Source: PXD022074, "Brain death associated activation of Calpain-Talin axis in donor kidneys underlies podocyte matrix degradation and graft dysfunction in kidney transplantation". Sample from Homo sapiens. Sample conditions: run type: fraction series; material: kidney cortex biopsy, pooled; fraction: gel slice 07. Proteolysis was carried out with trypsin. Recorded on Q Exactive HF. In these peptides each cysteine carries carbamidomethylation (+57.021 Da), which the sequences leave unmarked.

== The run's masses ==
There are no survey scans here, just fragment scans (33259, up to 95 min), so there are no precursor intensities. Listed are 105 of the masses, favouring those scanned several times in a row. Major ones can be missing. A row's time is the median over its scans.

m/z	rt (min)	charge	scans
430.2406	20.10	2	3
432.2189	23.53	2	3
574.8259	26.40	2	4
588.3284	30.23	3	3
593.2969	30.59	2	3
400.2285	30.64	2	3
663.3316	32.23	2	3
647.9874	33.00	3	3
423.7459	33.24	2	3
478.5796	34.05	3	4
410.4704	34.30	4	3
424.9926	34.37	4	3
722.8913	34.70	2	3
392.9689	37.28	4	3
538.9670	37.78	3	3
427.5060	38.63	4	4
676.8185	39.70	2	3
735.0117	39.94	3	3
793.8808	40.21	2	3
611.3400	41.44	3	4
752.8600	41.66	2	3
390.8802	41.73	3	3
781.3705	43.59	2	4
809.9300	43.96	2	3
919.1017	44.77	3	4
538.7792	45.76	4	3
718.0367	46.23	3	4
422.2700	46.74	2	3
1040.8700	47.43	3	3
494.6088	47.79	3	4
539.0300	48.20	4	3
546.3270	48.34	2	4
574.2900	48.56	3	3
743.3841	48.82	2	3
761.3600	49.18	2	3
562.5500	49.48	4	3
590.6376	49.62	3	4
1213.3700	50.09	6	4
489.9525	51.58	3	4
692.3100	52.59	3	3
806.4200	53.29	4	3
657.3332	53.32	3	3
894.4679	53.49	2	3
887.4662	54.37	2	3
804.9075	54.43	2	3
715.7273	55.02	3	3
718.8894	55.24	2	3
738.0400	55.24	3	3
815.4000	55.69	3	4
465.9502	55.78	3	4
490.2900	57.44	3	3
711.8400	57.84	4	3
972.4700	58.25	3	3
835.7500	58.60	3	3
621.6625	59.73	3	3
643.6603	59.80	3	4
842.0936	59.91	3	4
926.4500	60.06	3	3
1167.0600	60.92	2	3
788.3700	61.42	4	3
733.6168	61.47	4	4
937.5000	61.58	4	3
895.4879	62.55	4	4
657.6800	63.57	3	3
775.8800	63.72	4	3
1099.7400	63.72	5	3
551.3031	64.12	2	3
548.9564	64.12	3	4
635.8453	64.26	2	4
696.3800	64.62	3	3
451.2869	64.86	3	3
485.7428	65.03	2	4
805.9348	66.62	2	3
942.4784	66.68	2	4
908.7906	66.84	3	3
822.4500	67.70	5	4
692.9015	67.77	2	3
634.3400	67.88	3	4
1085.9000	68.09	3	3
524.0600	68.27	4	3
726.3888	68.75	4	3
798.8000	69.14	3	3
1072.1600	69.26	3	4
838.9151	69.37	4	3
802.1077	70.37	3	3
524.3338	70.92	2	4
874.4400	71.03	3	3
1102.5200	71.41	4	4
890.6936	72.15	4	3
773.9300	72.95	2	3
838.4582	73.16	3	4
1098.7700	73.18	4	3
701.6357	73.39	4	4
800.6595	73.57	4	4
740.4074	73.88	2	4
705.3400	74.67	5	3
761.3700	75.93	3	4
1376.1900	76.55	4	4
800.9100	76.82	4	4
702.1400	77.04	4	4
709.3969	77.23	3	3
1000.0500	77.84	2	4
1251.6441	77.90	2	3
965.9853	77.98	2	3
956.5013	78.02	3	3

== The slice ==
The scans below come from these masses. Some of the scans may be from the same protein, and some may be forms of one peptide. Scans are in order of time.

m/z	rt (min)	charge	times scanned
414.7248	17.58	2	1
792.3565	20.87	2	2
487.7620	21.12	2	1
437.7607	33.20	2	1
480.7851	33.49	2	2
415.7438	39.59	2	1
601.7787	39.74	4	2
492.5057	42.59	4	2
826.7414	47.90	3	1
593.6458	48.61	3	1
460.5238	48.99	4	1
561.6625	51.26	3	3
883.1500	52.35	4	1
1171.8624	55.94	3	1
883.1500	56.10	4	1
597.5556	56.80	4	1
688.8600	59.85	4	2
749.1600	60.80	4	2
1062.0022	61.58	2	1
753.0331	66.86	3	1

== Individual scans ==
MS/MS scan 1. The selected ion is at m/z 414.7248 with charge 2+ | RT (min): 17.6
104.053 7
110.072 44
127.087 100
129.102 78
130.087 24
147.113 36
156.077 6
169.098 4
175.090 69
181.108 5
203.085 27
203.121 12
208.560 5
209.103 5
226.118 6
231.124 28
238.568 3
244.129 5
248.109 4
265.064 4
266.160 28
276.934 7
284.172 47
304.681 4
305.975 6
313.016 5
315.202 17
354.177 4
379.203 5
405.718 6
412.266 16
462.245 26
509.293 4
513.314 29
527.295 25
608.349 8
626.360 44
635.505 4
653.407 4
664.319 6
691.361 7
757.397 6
Candidate: AMVDKHK
Est. probability: 99%
Lower-ranked matches: -
Source protein: Glycine dehydrogenase (decarboxylating), mitochondrial (GLDC, P23378)
Peak annotations: 104.053: immonium M, 110.072: immonium H, 129.102: y1-H2O, 130.087: y1-NH3, 147.113: y1, 175.090: a2, 203.085: b2, 244.129: internal-DK, 266.160: y2-H2O, 284.172: y2, 304.681: y5-H2O 2+, 379.203: y6 2+, 405.718: parent-H2O 2+, 412.266: y3, 527.295: y4, 608.349: y5-H2O, 626.360: y5, 664.319: b6-H2O, 757.397: y6

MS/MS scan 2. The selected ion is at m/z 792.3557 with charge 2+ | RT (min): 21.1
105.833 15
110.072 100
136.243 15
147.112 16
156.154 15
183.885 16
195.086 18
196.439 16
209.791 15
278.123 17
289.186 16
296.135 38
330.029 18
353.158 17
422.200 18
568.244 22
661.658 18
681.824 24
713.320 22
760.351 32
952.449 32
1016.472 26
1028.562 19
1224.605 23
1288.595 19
Candidate: SAHGTNPASAHMAGM[+15.9949]K
Est. probability: 60%
Lower-ranked matches: SAHGTNPASAHM[+15.9949]AGMK (30%)
Localization is not certain.
Source protein: Glycine dehydrogenase (decarboxylating), mitochondrial (GLDC, P23378)
Peak annotations for the first candidate: 110.072: immonium H, 147.112: y1, 195.086: internal-HG, 278.123: b3-H2O, 296.135: b3, 353.158: b4, 422.200: y4, 568.244: b6, 713.320: y14 2+, 760.351: parent-CH4SO 2+, 1016.472: y10, 1288.595: y13

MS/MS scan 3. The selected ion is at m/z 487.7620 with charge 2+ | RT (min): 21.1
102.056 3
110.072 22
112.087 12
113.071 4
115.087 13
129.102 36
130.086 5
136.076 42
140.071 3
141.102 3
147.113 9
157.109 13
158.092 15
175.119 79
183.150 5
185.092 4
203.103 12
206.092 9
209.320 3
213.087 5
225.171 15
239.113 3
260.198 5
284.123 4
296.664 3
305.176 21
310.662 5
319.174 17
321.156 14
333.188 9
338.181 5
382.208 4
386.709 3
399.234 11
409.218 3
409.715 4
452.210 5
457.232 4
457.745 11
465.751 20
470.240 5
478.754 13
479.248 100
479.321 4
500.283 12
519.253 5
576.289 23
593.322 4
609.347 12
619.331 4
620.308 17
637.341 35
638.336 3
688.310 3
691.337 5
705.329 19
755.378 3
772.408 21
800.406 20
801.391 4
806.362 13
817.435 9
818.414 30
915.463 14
Candidate: RLETHYR
Est. probability: 99%
Lower-ranked matches: -
Source protein: Glycine dehydrogenase (decarboxylating), mitochondrial (GLDC, P23378)
Peak annotations: 102.056: immonium E, 110.072: immonium H, 112.087: immonium R-NH3, 136.076: immonium Y, 157.109: y1-H2O, 158.092: y1-NH3, 175.119: y1, 239.113: internal-TH, 310.662: b5-NH3 2+, 319.174: b5 2+, 321.156: y2-NH3, 338.181: y2, 382.208: b3-NH3, 399.234: b3, 409.715: y6 2+, 457.232: y3-H2O, 478.754: parent-H2O 2+, 479.248: parent-NH3 2+, 500.283: b4, 576.289: y4, 609.347: a5, 619.331: b5-H2O, 620.308: b5-NH3, 637.341: b5, 688.310: y5-NH3, 705.329: y5, 772.408: a6, 800.406: b6, 801.391: y6-NH3, 818.414: y6

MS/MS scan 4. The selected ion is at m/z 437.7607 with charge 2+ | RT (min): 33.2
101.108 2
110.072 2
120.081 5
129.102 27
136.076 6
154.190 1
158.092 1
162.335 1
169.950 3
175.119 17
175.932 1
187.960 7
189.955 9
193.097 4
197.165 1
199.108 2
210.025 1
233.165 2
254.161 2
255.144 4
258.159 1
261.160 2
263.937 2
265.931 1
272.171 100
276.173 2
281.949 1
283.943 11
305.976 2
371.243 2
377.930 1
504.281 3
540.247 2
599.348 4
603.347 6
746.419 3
Candidate: KFLVDPR
Est. probability: 98%
Lower-ranked matches: -
Source protein: Glycine dehydrogenase (decarboxylating), mitochondrial (GLDC, P23378)
Peak annotations: 101.108: a1, 120.081: immonium F, 158.092: y1-NH3, 175.119: y1, 233.165: internal-FL-CO, 254.161: y2-H2O, 255.144: y2-NH3, 258.159: b2-H2O, 261.160: internal-FL, 272.171: y2, 276.173: b2, 371.243: b3-H2O, 599.348: y5, 603.347: b5, 746.419: y6

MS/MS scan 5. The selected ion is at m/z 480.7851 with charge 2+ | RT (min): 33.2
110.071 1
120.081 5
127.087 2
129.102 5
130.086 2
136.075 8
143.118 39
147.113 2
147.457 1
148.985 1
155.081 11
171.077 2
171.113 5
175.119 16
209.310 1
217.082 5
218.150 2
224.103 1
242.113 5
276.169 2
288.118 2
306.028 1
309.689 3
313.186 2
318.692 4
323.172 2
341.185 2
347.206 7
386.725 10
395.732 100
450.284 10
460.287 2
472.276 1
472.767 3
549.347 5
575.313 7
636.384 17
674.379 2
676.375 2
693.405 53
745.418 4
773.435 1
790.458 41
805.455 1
Candidate: GIPGSVFKR
Est. probability: 99%
Lower-ranked matches: -
Source protein: Glycine dehydrogenase (decarboxylating), mitochondrial (GLDC, P23378)
Peak annotations: 120.081: immonium F, 127.087: internal-PG-CO, 143.118: a2, 155.081: internal-PG, 171.113: b2, 175.119: y1, 224.103: internal-PGS-H2O, 242.113: internal-PGS, 276.169: internal-FK, 309.689: y5-H2O 2+, 318.692: y5 2+, 341.185: internal-PGSV, 347.206: y6 2+, 386.725: y7-H2O 2+, 395.732: y7 2+, 450.284: y3, 472.276: parent-NH3 2+, 549.347: y4, 636.384: y5, 676.375: y6-NH3, 693.405: y6, 773.435: y7-NH3, 790.458: y7

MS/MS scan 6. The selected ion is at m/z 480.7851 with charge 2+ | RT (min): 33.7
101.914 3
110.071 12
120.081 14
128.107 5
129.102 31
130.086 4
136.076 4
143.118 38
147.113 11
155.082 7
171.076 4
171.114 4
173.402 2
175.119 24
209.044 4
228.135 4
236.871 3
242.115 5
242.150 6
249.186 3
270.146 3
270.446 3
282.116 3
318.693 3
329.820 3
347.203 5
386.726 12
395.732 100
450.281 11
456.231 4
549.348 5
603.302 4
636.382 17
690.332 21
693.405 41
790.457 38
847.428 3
Same precursor as scan 5. Recurring here: scan 5's y3, y4, y5, y5 2+, y6, y6 2+, y7 and y7 2+.
Candidate: GIPGSVFKR
Est. probability: 99%
Lower-ranked matches: -
Source protein: Glycine dehydrogenase (decarboxylating), mitochondrial (GLDC, P23378)
Peak annotations: 120.081: immonium F, 143.118: a2, 155.082: internal-PG, 171.114: b2, 175.119: y1, 242.115: internal-PGS, 318.693: y5 2+, 347.203: y6 2+, 386.726: y7-H2O 2+, 395.732: y7 2+, 450.281: y3, 549.348: y4, 636.382: y5, 693.405: y6, 790.457: y7

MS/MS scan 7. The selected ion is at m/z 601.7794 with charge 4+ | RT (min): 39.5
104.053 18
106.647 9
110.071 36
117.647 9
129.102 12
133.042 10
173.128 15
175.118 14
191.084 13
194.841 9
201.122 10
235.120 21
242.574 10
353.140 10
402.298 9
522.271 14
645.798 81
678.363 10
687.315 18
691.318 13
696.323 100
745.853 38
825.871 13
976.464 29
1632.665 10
Candidate: MSPHSLTCVTSSHWDRPYSR
Est. probability: 90%
Lower-ranked matches: -
Source protein: Glycine dehydrogenase (decarboxylating), mitochondrial (GLDC, P23378)
Peak annotations: 104.053: immonium M, 110.071: immonium H, 133.042: immonium C(cam), 173.128: internal-SL-CO, 175.118: y1, 191.084: a2, 201.122: internal-SL, 235.120: internal-PH, 645.798: y10 2+, 678.363: y5, 687.315: y11-H2O 2+, 696.323: y11 2+, 745.853: y12 2+, 825.871: y13 2+

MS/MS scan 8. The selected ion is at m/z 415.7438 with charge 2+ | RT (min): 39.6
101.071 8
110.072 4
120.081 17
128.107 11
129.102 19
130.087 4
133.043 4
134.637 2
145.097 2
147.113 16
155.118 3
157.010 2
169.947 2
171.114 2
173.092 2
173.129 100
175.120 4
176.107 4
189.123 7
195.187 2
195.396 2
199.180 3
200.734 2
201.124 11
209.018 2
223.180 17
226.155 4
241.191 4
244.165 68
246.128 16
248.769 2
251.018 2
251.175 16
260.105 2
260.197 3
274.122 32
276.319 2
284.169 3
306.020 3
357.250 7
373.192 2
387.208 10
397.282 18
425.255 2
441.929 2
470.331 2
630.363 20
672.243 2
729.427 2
Candidate: TVCLIPK
Est. probability: 99%
Lower-ranked matches: -
Source protein: Glycine dehydrogenase (decarboxylating), mitochondrial (GLDC, P23378)
Peak annotations: 129.102: y1-H2O, 130.087: y1-NH3, 133.043: immonium C(cam), 147.113: y1, 173.129: a2, 201.124: b2, 226.155: y2-H2O, 244.165: y2, 246.128: internal-CL-CO, 260.105: internal-VC, 274.122: internal-CL, 357.250: y3, 373.192: internal-VCL, 387.208: internal-CLI, 470.331: y4, 630.363: y5, 729.427: y6

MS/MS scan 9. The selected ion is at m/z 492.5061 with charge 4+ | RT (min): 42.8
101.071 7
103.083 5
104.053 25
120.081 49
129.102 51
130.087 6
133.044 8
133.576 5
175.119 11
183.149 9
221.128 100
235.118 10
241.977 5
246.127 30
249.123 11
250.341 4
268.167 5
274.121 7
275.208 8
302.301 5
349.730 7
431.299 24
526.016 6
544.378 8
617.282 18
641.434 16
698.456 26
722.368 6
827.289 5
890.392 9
Candidate: TFCIPHGGGGPGMGPIGVKK
Est. probability: 90%
Lower-ranked matches: -
Source protein: Glycine dehydrogenase (decarboxylating), mitochondrial (GLDC, P23378)
Peak annotations: 104.053: immonium M, 120.081: immonium F, 129.102: y1-H2O, 130.087: y1-NH3, 133.044: immonium C(cam), 221.128: a2, 235.118: internal-PH, 246.127: internal-CI-CO, 249.123: b2, 268.167: internal-GPI, 274.121: internal-CI, 275.208: y2, 349.730: y7 2+, 431.299: y4, 544.378: y5, 641.434: y6, 698.456: y7

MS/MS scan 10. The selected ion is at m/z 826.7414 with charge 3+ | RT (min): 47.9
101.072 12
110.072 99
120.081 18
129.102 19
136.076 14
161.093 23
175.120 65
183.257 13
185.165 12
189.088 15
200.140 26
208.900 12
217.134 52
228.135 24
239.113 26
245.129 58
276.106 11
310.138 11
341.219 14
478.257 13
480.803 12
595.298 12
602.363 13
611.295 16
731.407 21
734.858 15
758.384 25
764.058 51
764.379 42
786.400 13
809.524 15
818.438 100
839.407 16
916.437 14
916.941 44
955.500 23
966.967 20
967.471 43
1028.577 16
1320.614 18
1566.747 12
Candidate: TSPFLTHQVFN[+0.9840]SYHSETNIVR
Est. probability: 90%
Lower-ranked matches: -
Source protein: Glycine dehydrogenase (decarboxylating), mitochondrial (GLDC, P23378)
Peak annotations: 101.072: immonium Q, 110.072: immonium H, 120.081: immonium F, 136.076: immonium Y, 161.093: a2, 175.120: y1, 189.088: b2, 200.140: internal-QV-CO, 217.134: internal-PF-CO, 228.135: internal-QV, 239.113: internal-TH, 245.129: internal-PF, 478.257: y8 2+, 602.363: y5, 731.407: y6, 818.438: y7, 839.407: y14-NH3 2+, 916.437: y15 2+, 955.500: y8, 966.967: y16 2+, 967.471: y16 2+ iso1, 1320.614: y11, 1566.747: y13

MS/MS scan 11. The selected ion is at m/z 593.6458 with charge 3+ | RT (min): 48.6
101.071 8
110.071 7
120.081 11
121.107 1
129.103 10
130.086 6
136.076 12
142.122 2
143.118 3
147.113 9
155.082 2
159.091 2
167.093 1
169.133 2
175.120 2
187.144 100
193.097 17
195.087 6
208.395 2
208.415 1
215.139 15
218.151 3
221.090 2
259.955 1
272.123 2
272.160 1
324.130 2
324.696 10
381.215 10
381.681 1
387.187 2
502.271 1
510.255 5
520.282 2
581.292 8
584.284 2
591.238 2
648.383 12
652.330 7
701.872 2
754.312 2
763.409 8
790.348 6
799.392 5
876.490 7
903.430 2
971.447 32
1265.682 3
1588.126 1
Candidate: GYVGHEFILDTRPFK
Est. probability: 99%
Lower-ranked matches: -
Source protein: Glycine dehydrogenase (decarboxylating), mitochondrial (GLDC, P23378)
Peak annotations: 110.071: immonium H, 120.081: immonium F, 129.103: y1-H2O, 130.086: y1-NH3, 136.076: immonium Y, 147.113: y1, 193.097: a2, 221.090: b2, 324.130: internal-GHE, 324.696: y5 2+, 502.271: internal-TRPF, 520.282: y13 3+, 648.383: y5, 701.872: y11 2+, 763.409: y6, 790.348: b7, 876.490: y7, 903.430: b8, 1265.682: y10

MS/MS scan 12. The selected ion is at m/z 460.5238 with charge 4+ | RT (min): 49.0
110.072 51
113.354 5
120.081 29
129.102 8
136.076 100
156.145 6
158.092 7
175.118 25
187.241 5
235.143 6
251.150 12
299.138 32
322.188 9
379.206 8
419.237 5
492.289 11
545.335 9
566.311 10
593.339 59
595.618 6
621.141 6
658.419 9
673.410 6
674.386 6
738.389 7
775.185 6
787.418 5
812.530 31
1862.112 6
Candidate: HLAPFLPNHPVISLKR
Est. probability: 90%
Lower-ranked matches: -
Source protein: Glycine dehydrogenase (decarboxylating), mitochondrial (GLDC, P23378)
Peak annotations: 110.072: immonium H, 120.081: immonium F, 158.092: y1-NH3, 175.118: y1, 251.150: b2, 322.188: b3, 419.237: b4, 566.311: b5, 812.530: y7

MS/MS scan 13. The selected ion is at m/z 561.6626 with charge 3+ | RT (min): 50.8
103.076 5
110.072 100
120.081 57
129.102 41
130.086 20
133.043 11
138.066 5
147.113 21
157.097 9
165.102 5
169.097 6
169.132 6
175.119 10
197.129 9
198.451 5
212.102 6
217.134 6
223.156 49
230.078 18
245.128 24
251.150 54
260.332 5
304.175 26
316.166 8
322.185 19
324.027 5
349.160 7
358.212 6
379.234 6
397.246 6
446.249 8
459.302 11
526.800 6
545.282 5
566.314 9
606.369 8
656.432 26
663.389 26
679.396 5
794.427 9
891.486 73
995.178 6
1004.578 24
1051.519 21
Relative to scan 12, the neutral mass is about 156.10 Da lighter. The peaks in common include that scan's b2, b3 and b5. Moved by the same mass: that scan's y7 to 656.432 (y6 here).
Candidate: HLAPFLPNHPVISLK
Est. probability: 99%
Lower-ranked matches: -
Source protein: Glycine dehydrogenase (decarboxylating), mitochondrial (GLDC, P23378)
Peak annotations: 110.072: immonium H, 120.081: immonium F, 129.102: y1-H2O, 130.086: y1-NH3, 147.113: y1, 169.097: internal-AP, 169.132: internal-PV-CO, 197.129: internal-PV, 212.102: internal-PN, 217.134: internal-PF-CO, 223.156: a2, 245.128: internal-PF, 251.150: b2, 304.175: b3-H2O, 316.166: internal-APF, 322.185: b3, 349.160: internal-PNH, 358.212: internal-PFL, 397.246: y7 2+, 545.282: internal-PNHPV, 566.314: b5, 656.432: y6, 679.396: b6, 1004.578: y9
Looks chimeric with: VGVNDFCPMGFGVKR (3+), giving 157.097: b2, 175.119: y1, 459.302: y4, 606.369: y5, 663.389: y6, 794.427: y7, 891.486: y8, 1051.519: y9

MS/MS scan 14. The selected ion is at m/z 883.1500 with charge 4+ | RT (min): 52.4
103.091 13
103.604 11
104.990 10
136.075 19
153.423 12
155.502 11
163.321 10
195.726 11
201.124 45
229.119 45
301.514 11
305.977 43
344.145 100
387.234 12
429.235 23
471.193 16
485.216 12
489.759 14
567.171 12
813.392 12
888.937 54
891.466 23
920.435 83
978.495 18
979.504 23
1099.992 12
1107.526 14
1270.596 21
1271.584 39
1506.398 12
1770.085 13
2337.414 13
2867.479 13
Candidate: IDDIYGDQHLVCTCPPM[+15.9949]EVYESPFSEQKR
Est. probability: 90%
Lower-ranked matches: -
Source protein: Glycine dehydrogenase (decarboxylating), mitochondrial (GLDC, P23378)
Peak annotations: 136.075: immonium Y, 201.124: a2, 229.119: b2, 344.145: b3, 471.193: internal-PPM[+15.9949]E, 489.759: y8 2+, 891.466: y7, 920.435: y15 2+, 978.495: y8, 1107.526: y9, 1270.596: y10

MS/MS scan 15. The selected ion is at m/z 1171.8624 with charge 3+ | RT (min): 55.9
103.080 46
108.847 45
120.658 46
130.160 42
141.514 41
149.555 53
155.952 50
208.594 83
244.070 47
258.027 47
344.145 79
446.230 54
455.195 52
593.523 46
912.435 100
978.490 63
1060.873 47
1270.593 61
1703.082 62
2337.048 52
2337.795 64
Relative to scan 14, this peptide measures about 16.01 Da lighter. Shared peaks include that scan's b3, y8 and y10. Shifted by that mass, divided by the ion's charge: that scan's y15 2+ to 912.435.
Candidate: IDDIYGDQHLVCTCPPMEVYESPFSEQKR
Est. probability: 60%
Lower-ranked matches: another sequence or form (40%)
Source protein: Glycine dehydrogenase (decarboxylating), mitochondrial (GLDC, P23378), if the peptide is right
Peak annotations: 344.145: b3, 446.230: y7 2+, 455.195: internal-PPME, 912.435: y15 2+, 978.490: y8, 1270.593: y10

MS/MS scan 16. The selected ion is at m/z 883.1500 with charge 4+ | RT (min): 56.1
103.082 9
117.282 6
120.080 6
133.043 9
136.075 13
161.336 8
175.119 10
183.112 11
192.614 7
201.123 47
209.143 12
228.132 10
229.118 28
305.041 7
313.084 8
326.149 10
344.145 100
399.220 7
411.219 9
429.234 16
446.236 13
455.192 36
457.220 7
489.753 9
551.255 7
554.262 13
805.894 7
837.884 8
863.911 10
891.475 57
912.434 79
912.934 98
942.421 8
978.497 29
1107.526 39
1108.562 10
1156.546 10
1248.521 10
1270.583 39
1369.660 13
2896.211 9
Same precursor as scan 14, but 4 min later. Shared peaks include that scan's b2, b3, y7, y8, y8 2+, y9 and y10.
Candidate: IDDIYGDQHLVCTCPPM[+15.9949]EVYESPFSEQKR
Est. probability: 50%
Lower-ranked matches: IDDIYGDQH[+15.9949]LVCTCPPMEVYESPFSEQKR (35%)
Localization is not certain.
Source protein: Glycine dehydrogenase (decarboxylating), mitochondrial (GLDC, P23378)
Peak annotations for the first candidate: 120.080: immonium F, 133.043: immonium C(cam), 136.075: immonium Y, 175.119: y1, 201.123: a2, 229.118: b2, 344.145: b3, 446.236: y7 2+, 489.753: y8 2+, 891.475: y7, 978.497: y8, 1107.526: y9, 1270.583: y10, 1369.660: y11

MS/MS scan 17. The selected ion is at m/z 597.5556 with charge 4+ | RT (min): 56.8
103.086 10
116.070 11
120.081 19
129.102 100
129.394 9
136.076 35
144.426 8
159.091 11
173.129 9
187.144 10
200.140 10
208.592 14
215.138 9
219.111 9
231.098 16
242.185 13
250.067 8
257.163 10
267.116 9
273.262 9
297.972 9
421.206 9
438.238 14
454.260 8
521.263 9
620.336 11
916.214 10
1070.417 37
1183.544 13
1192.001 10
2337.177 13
Candidate: AKYTGVLTELKLPCEMDFSGK
Est. probability: 90%
Lower-ranked matches: -
Source protein: Glycine dehydrogenase (decarboxylating), mitochondrial (GLDC, P23378)
Peak annotations: 120.081: immonium F, 129.102: y1-H2O, 136.076: immonium Y, 200.140: b2, 421.206: y4-NH3, 438.238: y4, 521.263: b5, 620.336: b6, 1070.417: y9

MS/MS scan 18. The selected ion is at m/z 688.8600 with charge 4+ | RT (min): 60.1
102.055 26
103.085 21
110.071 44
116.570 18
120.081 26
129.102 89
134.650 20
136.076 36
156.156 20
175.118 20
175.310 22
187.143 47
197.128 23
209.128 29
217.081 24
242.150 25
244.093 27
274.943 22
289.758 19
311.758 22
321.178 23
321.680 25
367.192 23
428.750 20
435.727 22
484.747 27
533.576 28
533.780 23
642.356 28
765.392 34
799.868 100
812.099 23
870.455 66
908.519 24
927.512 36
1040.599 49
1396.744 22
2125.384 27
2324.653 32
Candidate: RPLKMEDPVCENEILATLHAISSK at M+1
Est. probability: 90%
Lower-ranked matches: -
Source protein: Glycine dehydrogenase (decarboxylating), mitochondrial (GLDC, P23378)
Peak annotations: 102.055: immonium E, 110.071: immonium H, 129.102: y1-H2O, 175.118: b3-H2O 2+, 197.128: internal-PV, 244.093: internal-EN, 321.178: y3, 321.680: y6 2+, 428.750: y8 2+, 435.727: b7 2+, 533.576: b13 3+, 533.780: b9 2+, 642.356: y6, 799.868: b13 2+, 870.455: b7, 927.512: y9, 1040.599: y10

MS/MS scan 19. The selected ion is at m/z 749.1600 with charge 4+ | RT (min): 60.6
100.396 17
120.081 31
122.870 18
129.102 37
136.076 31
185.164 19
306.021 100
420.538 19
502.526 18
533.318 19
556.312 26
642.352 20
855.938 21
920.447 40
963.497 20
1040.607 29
Candidate: LKRPLKMEDPVCENEILATLHAISSK at M+1
Est. probability: 60%
Lower-ranked matches: another sequence or form (40%)
Source protein: Glycine dehydrogenase (decarboxylating), mitochondrial (GLDC, P23378), if the peptide is right
Peak annotations: 129.102: y1-H2O, 556.312: b9 2+, 642.352: y6, 855.938: b14 2+, 920.447: b15 2+, 1040.607: y10

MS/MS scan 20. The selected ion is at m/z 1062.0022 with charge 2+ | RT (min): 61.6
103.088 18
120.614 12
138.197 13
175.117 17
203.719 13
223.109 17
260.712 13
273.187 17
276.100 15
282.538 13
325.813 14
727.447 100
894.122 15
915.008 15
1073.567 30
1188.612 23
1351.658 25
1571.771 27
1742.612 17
Candidate: SYIGMGYYN[+0.9840]CSVPQTILR
Est. probability: 90%
Lower-ranked matches: -
Source protein: Glycine dehydrogenase (decarboxylating), mitochondrial (GLDC, P23378)
Peak annotations: 175.117: y1, 223.109: a2, 727.447: y6, 1073.567: y9, 1188.612: y10, 1351.658: y11, 1571.771: y13

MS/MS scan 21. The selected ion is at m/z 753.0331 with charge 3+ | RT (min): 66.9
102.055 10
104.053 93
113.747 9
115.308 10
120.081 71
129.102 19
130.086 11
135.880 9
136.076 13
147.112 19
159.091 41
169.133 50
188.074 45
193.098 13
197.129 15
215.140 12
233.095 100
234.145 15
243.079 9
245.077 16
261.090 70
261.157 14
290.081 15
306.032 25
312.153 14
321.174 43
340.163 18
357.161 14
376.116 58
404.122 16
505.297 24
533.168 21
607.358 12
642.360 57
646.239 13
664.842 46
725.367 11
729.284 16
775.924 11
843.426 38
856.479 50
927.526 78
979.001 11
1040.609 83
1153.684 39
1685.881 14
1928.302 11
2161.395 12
Candidate: MEDPVCENEILATLHAISSK
Est. probability: 99%
Lower-ranked matches: -
Source protein: Glycine dehydrogenase (decarboxylating), mitochondrial (GLDC, P23378)
Peak annotations: 102.055: immonium E, 104.053: immonium M, 129.102: y1-H2O, 130.086: y1-NH3, 147.112: y1, 169.133: internal-PV-CO, 197.129: internal-PV, 215.140: internal-TL, 233.095: a2, 234.145: y2, 243.079: b2-H2O, 245.077: internal-ED, 261.090: b2, 290.081: internal-CE, 312.153: internal-DPV, 321.174: y3, 376.116: b3, 404.122: internal-CEN, 505.297: y5, 533.168: internal-CENE, 642.360: y6, 729.284: internal-PVCENE, 843.426: y15 2+, 856.479: y8, 927.526: y9, 1040.609: y10, 1153.684: y11, 1685.881: y15

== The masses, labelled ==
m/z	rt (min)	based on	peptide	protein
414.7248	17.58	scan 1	AMVDKHK	GLDC
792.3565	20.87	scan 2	SAHGTNPASAHMAGM[+15.9949]K (site uncertain)	GLDC
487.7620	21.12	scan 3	RLETHYR	GLDC
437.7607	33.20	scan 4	KFLVDPR	GLDC
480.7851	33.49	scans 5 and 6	GIPGSVFKR	GLDC
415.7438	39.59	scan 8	TVCLIPK	GLDC
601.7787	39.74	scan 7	MSPHSLTCVTSSHWDRPYSR	GLDC
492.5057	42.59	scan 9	TFCIPHGGGGPGMGPIGVKK	GLDC
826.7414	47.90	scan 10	TSPFLTHQVFN[+0.9840]SYHSETNIVR	GLDC
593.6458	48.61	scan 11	GYVGHEFILDTRPFK	GLDC
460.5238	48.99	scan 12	HLAPFLPNHPVISLKR	GLDC
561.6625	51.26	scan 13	HLAPFLPNHPVISLK	GLDC
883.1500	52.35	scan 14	IDDIYGDQHLVCTCPPM[+15.9949]EVYESPFSEQKR	GLDC
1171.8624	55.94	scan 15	IDDIYGDQHLVCTCPPMEVYESPFSEQKR (uncertain)	GLDC, if the peptide is right
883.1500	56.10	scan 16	IDDIYGDQHLVCTCPPM[+15.9949]EVYESPFSEQKR (site uncertain)	GLDC
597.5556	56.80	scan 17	AKYTGVLTELKLPCEMDFSGK	GLDC
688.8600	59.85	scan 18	RPLKMEDPVCENEILATLHAISSK at M+1	GLDC
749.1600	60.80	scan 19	LKRPLKMEDPVCENEILATLHAISSK at M+1 (uncertain)	GLDC, if the peptide is right
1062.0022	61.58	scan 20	SYIGMGYYN[+0.9840]CSVPQTILR	GLDC
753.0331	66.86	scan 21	MEDPVCENEILATLHAISSK	GLDC

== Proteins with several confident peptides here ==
- Scans 1, 2, 3, 4, 5, 6, 7, 8, 9, 10, 11, 12, 13, 14, 16, 17, 18, 20 and 21: 17 peptides of Glycine dehydrogenase (decarboxylating), mitochondrial (GLDC, P23378). These scans cover residues 103-126, 132-149, 218-224, 237-257, 507-536, 642-664, 683-689, 755-790, 843-849, 857-871, 947-966 and 989-1017 of its 1020 residues. Scans 15 and 19 may belong here too.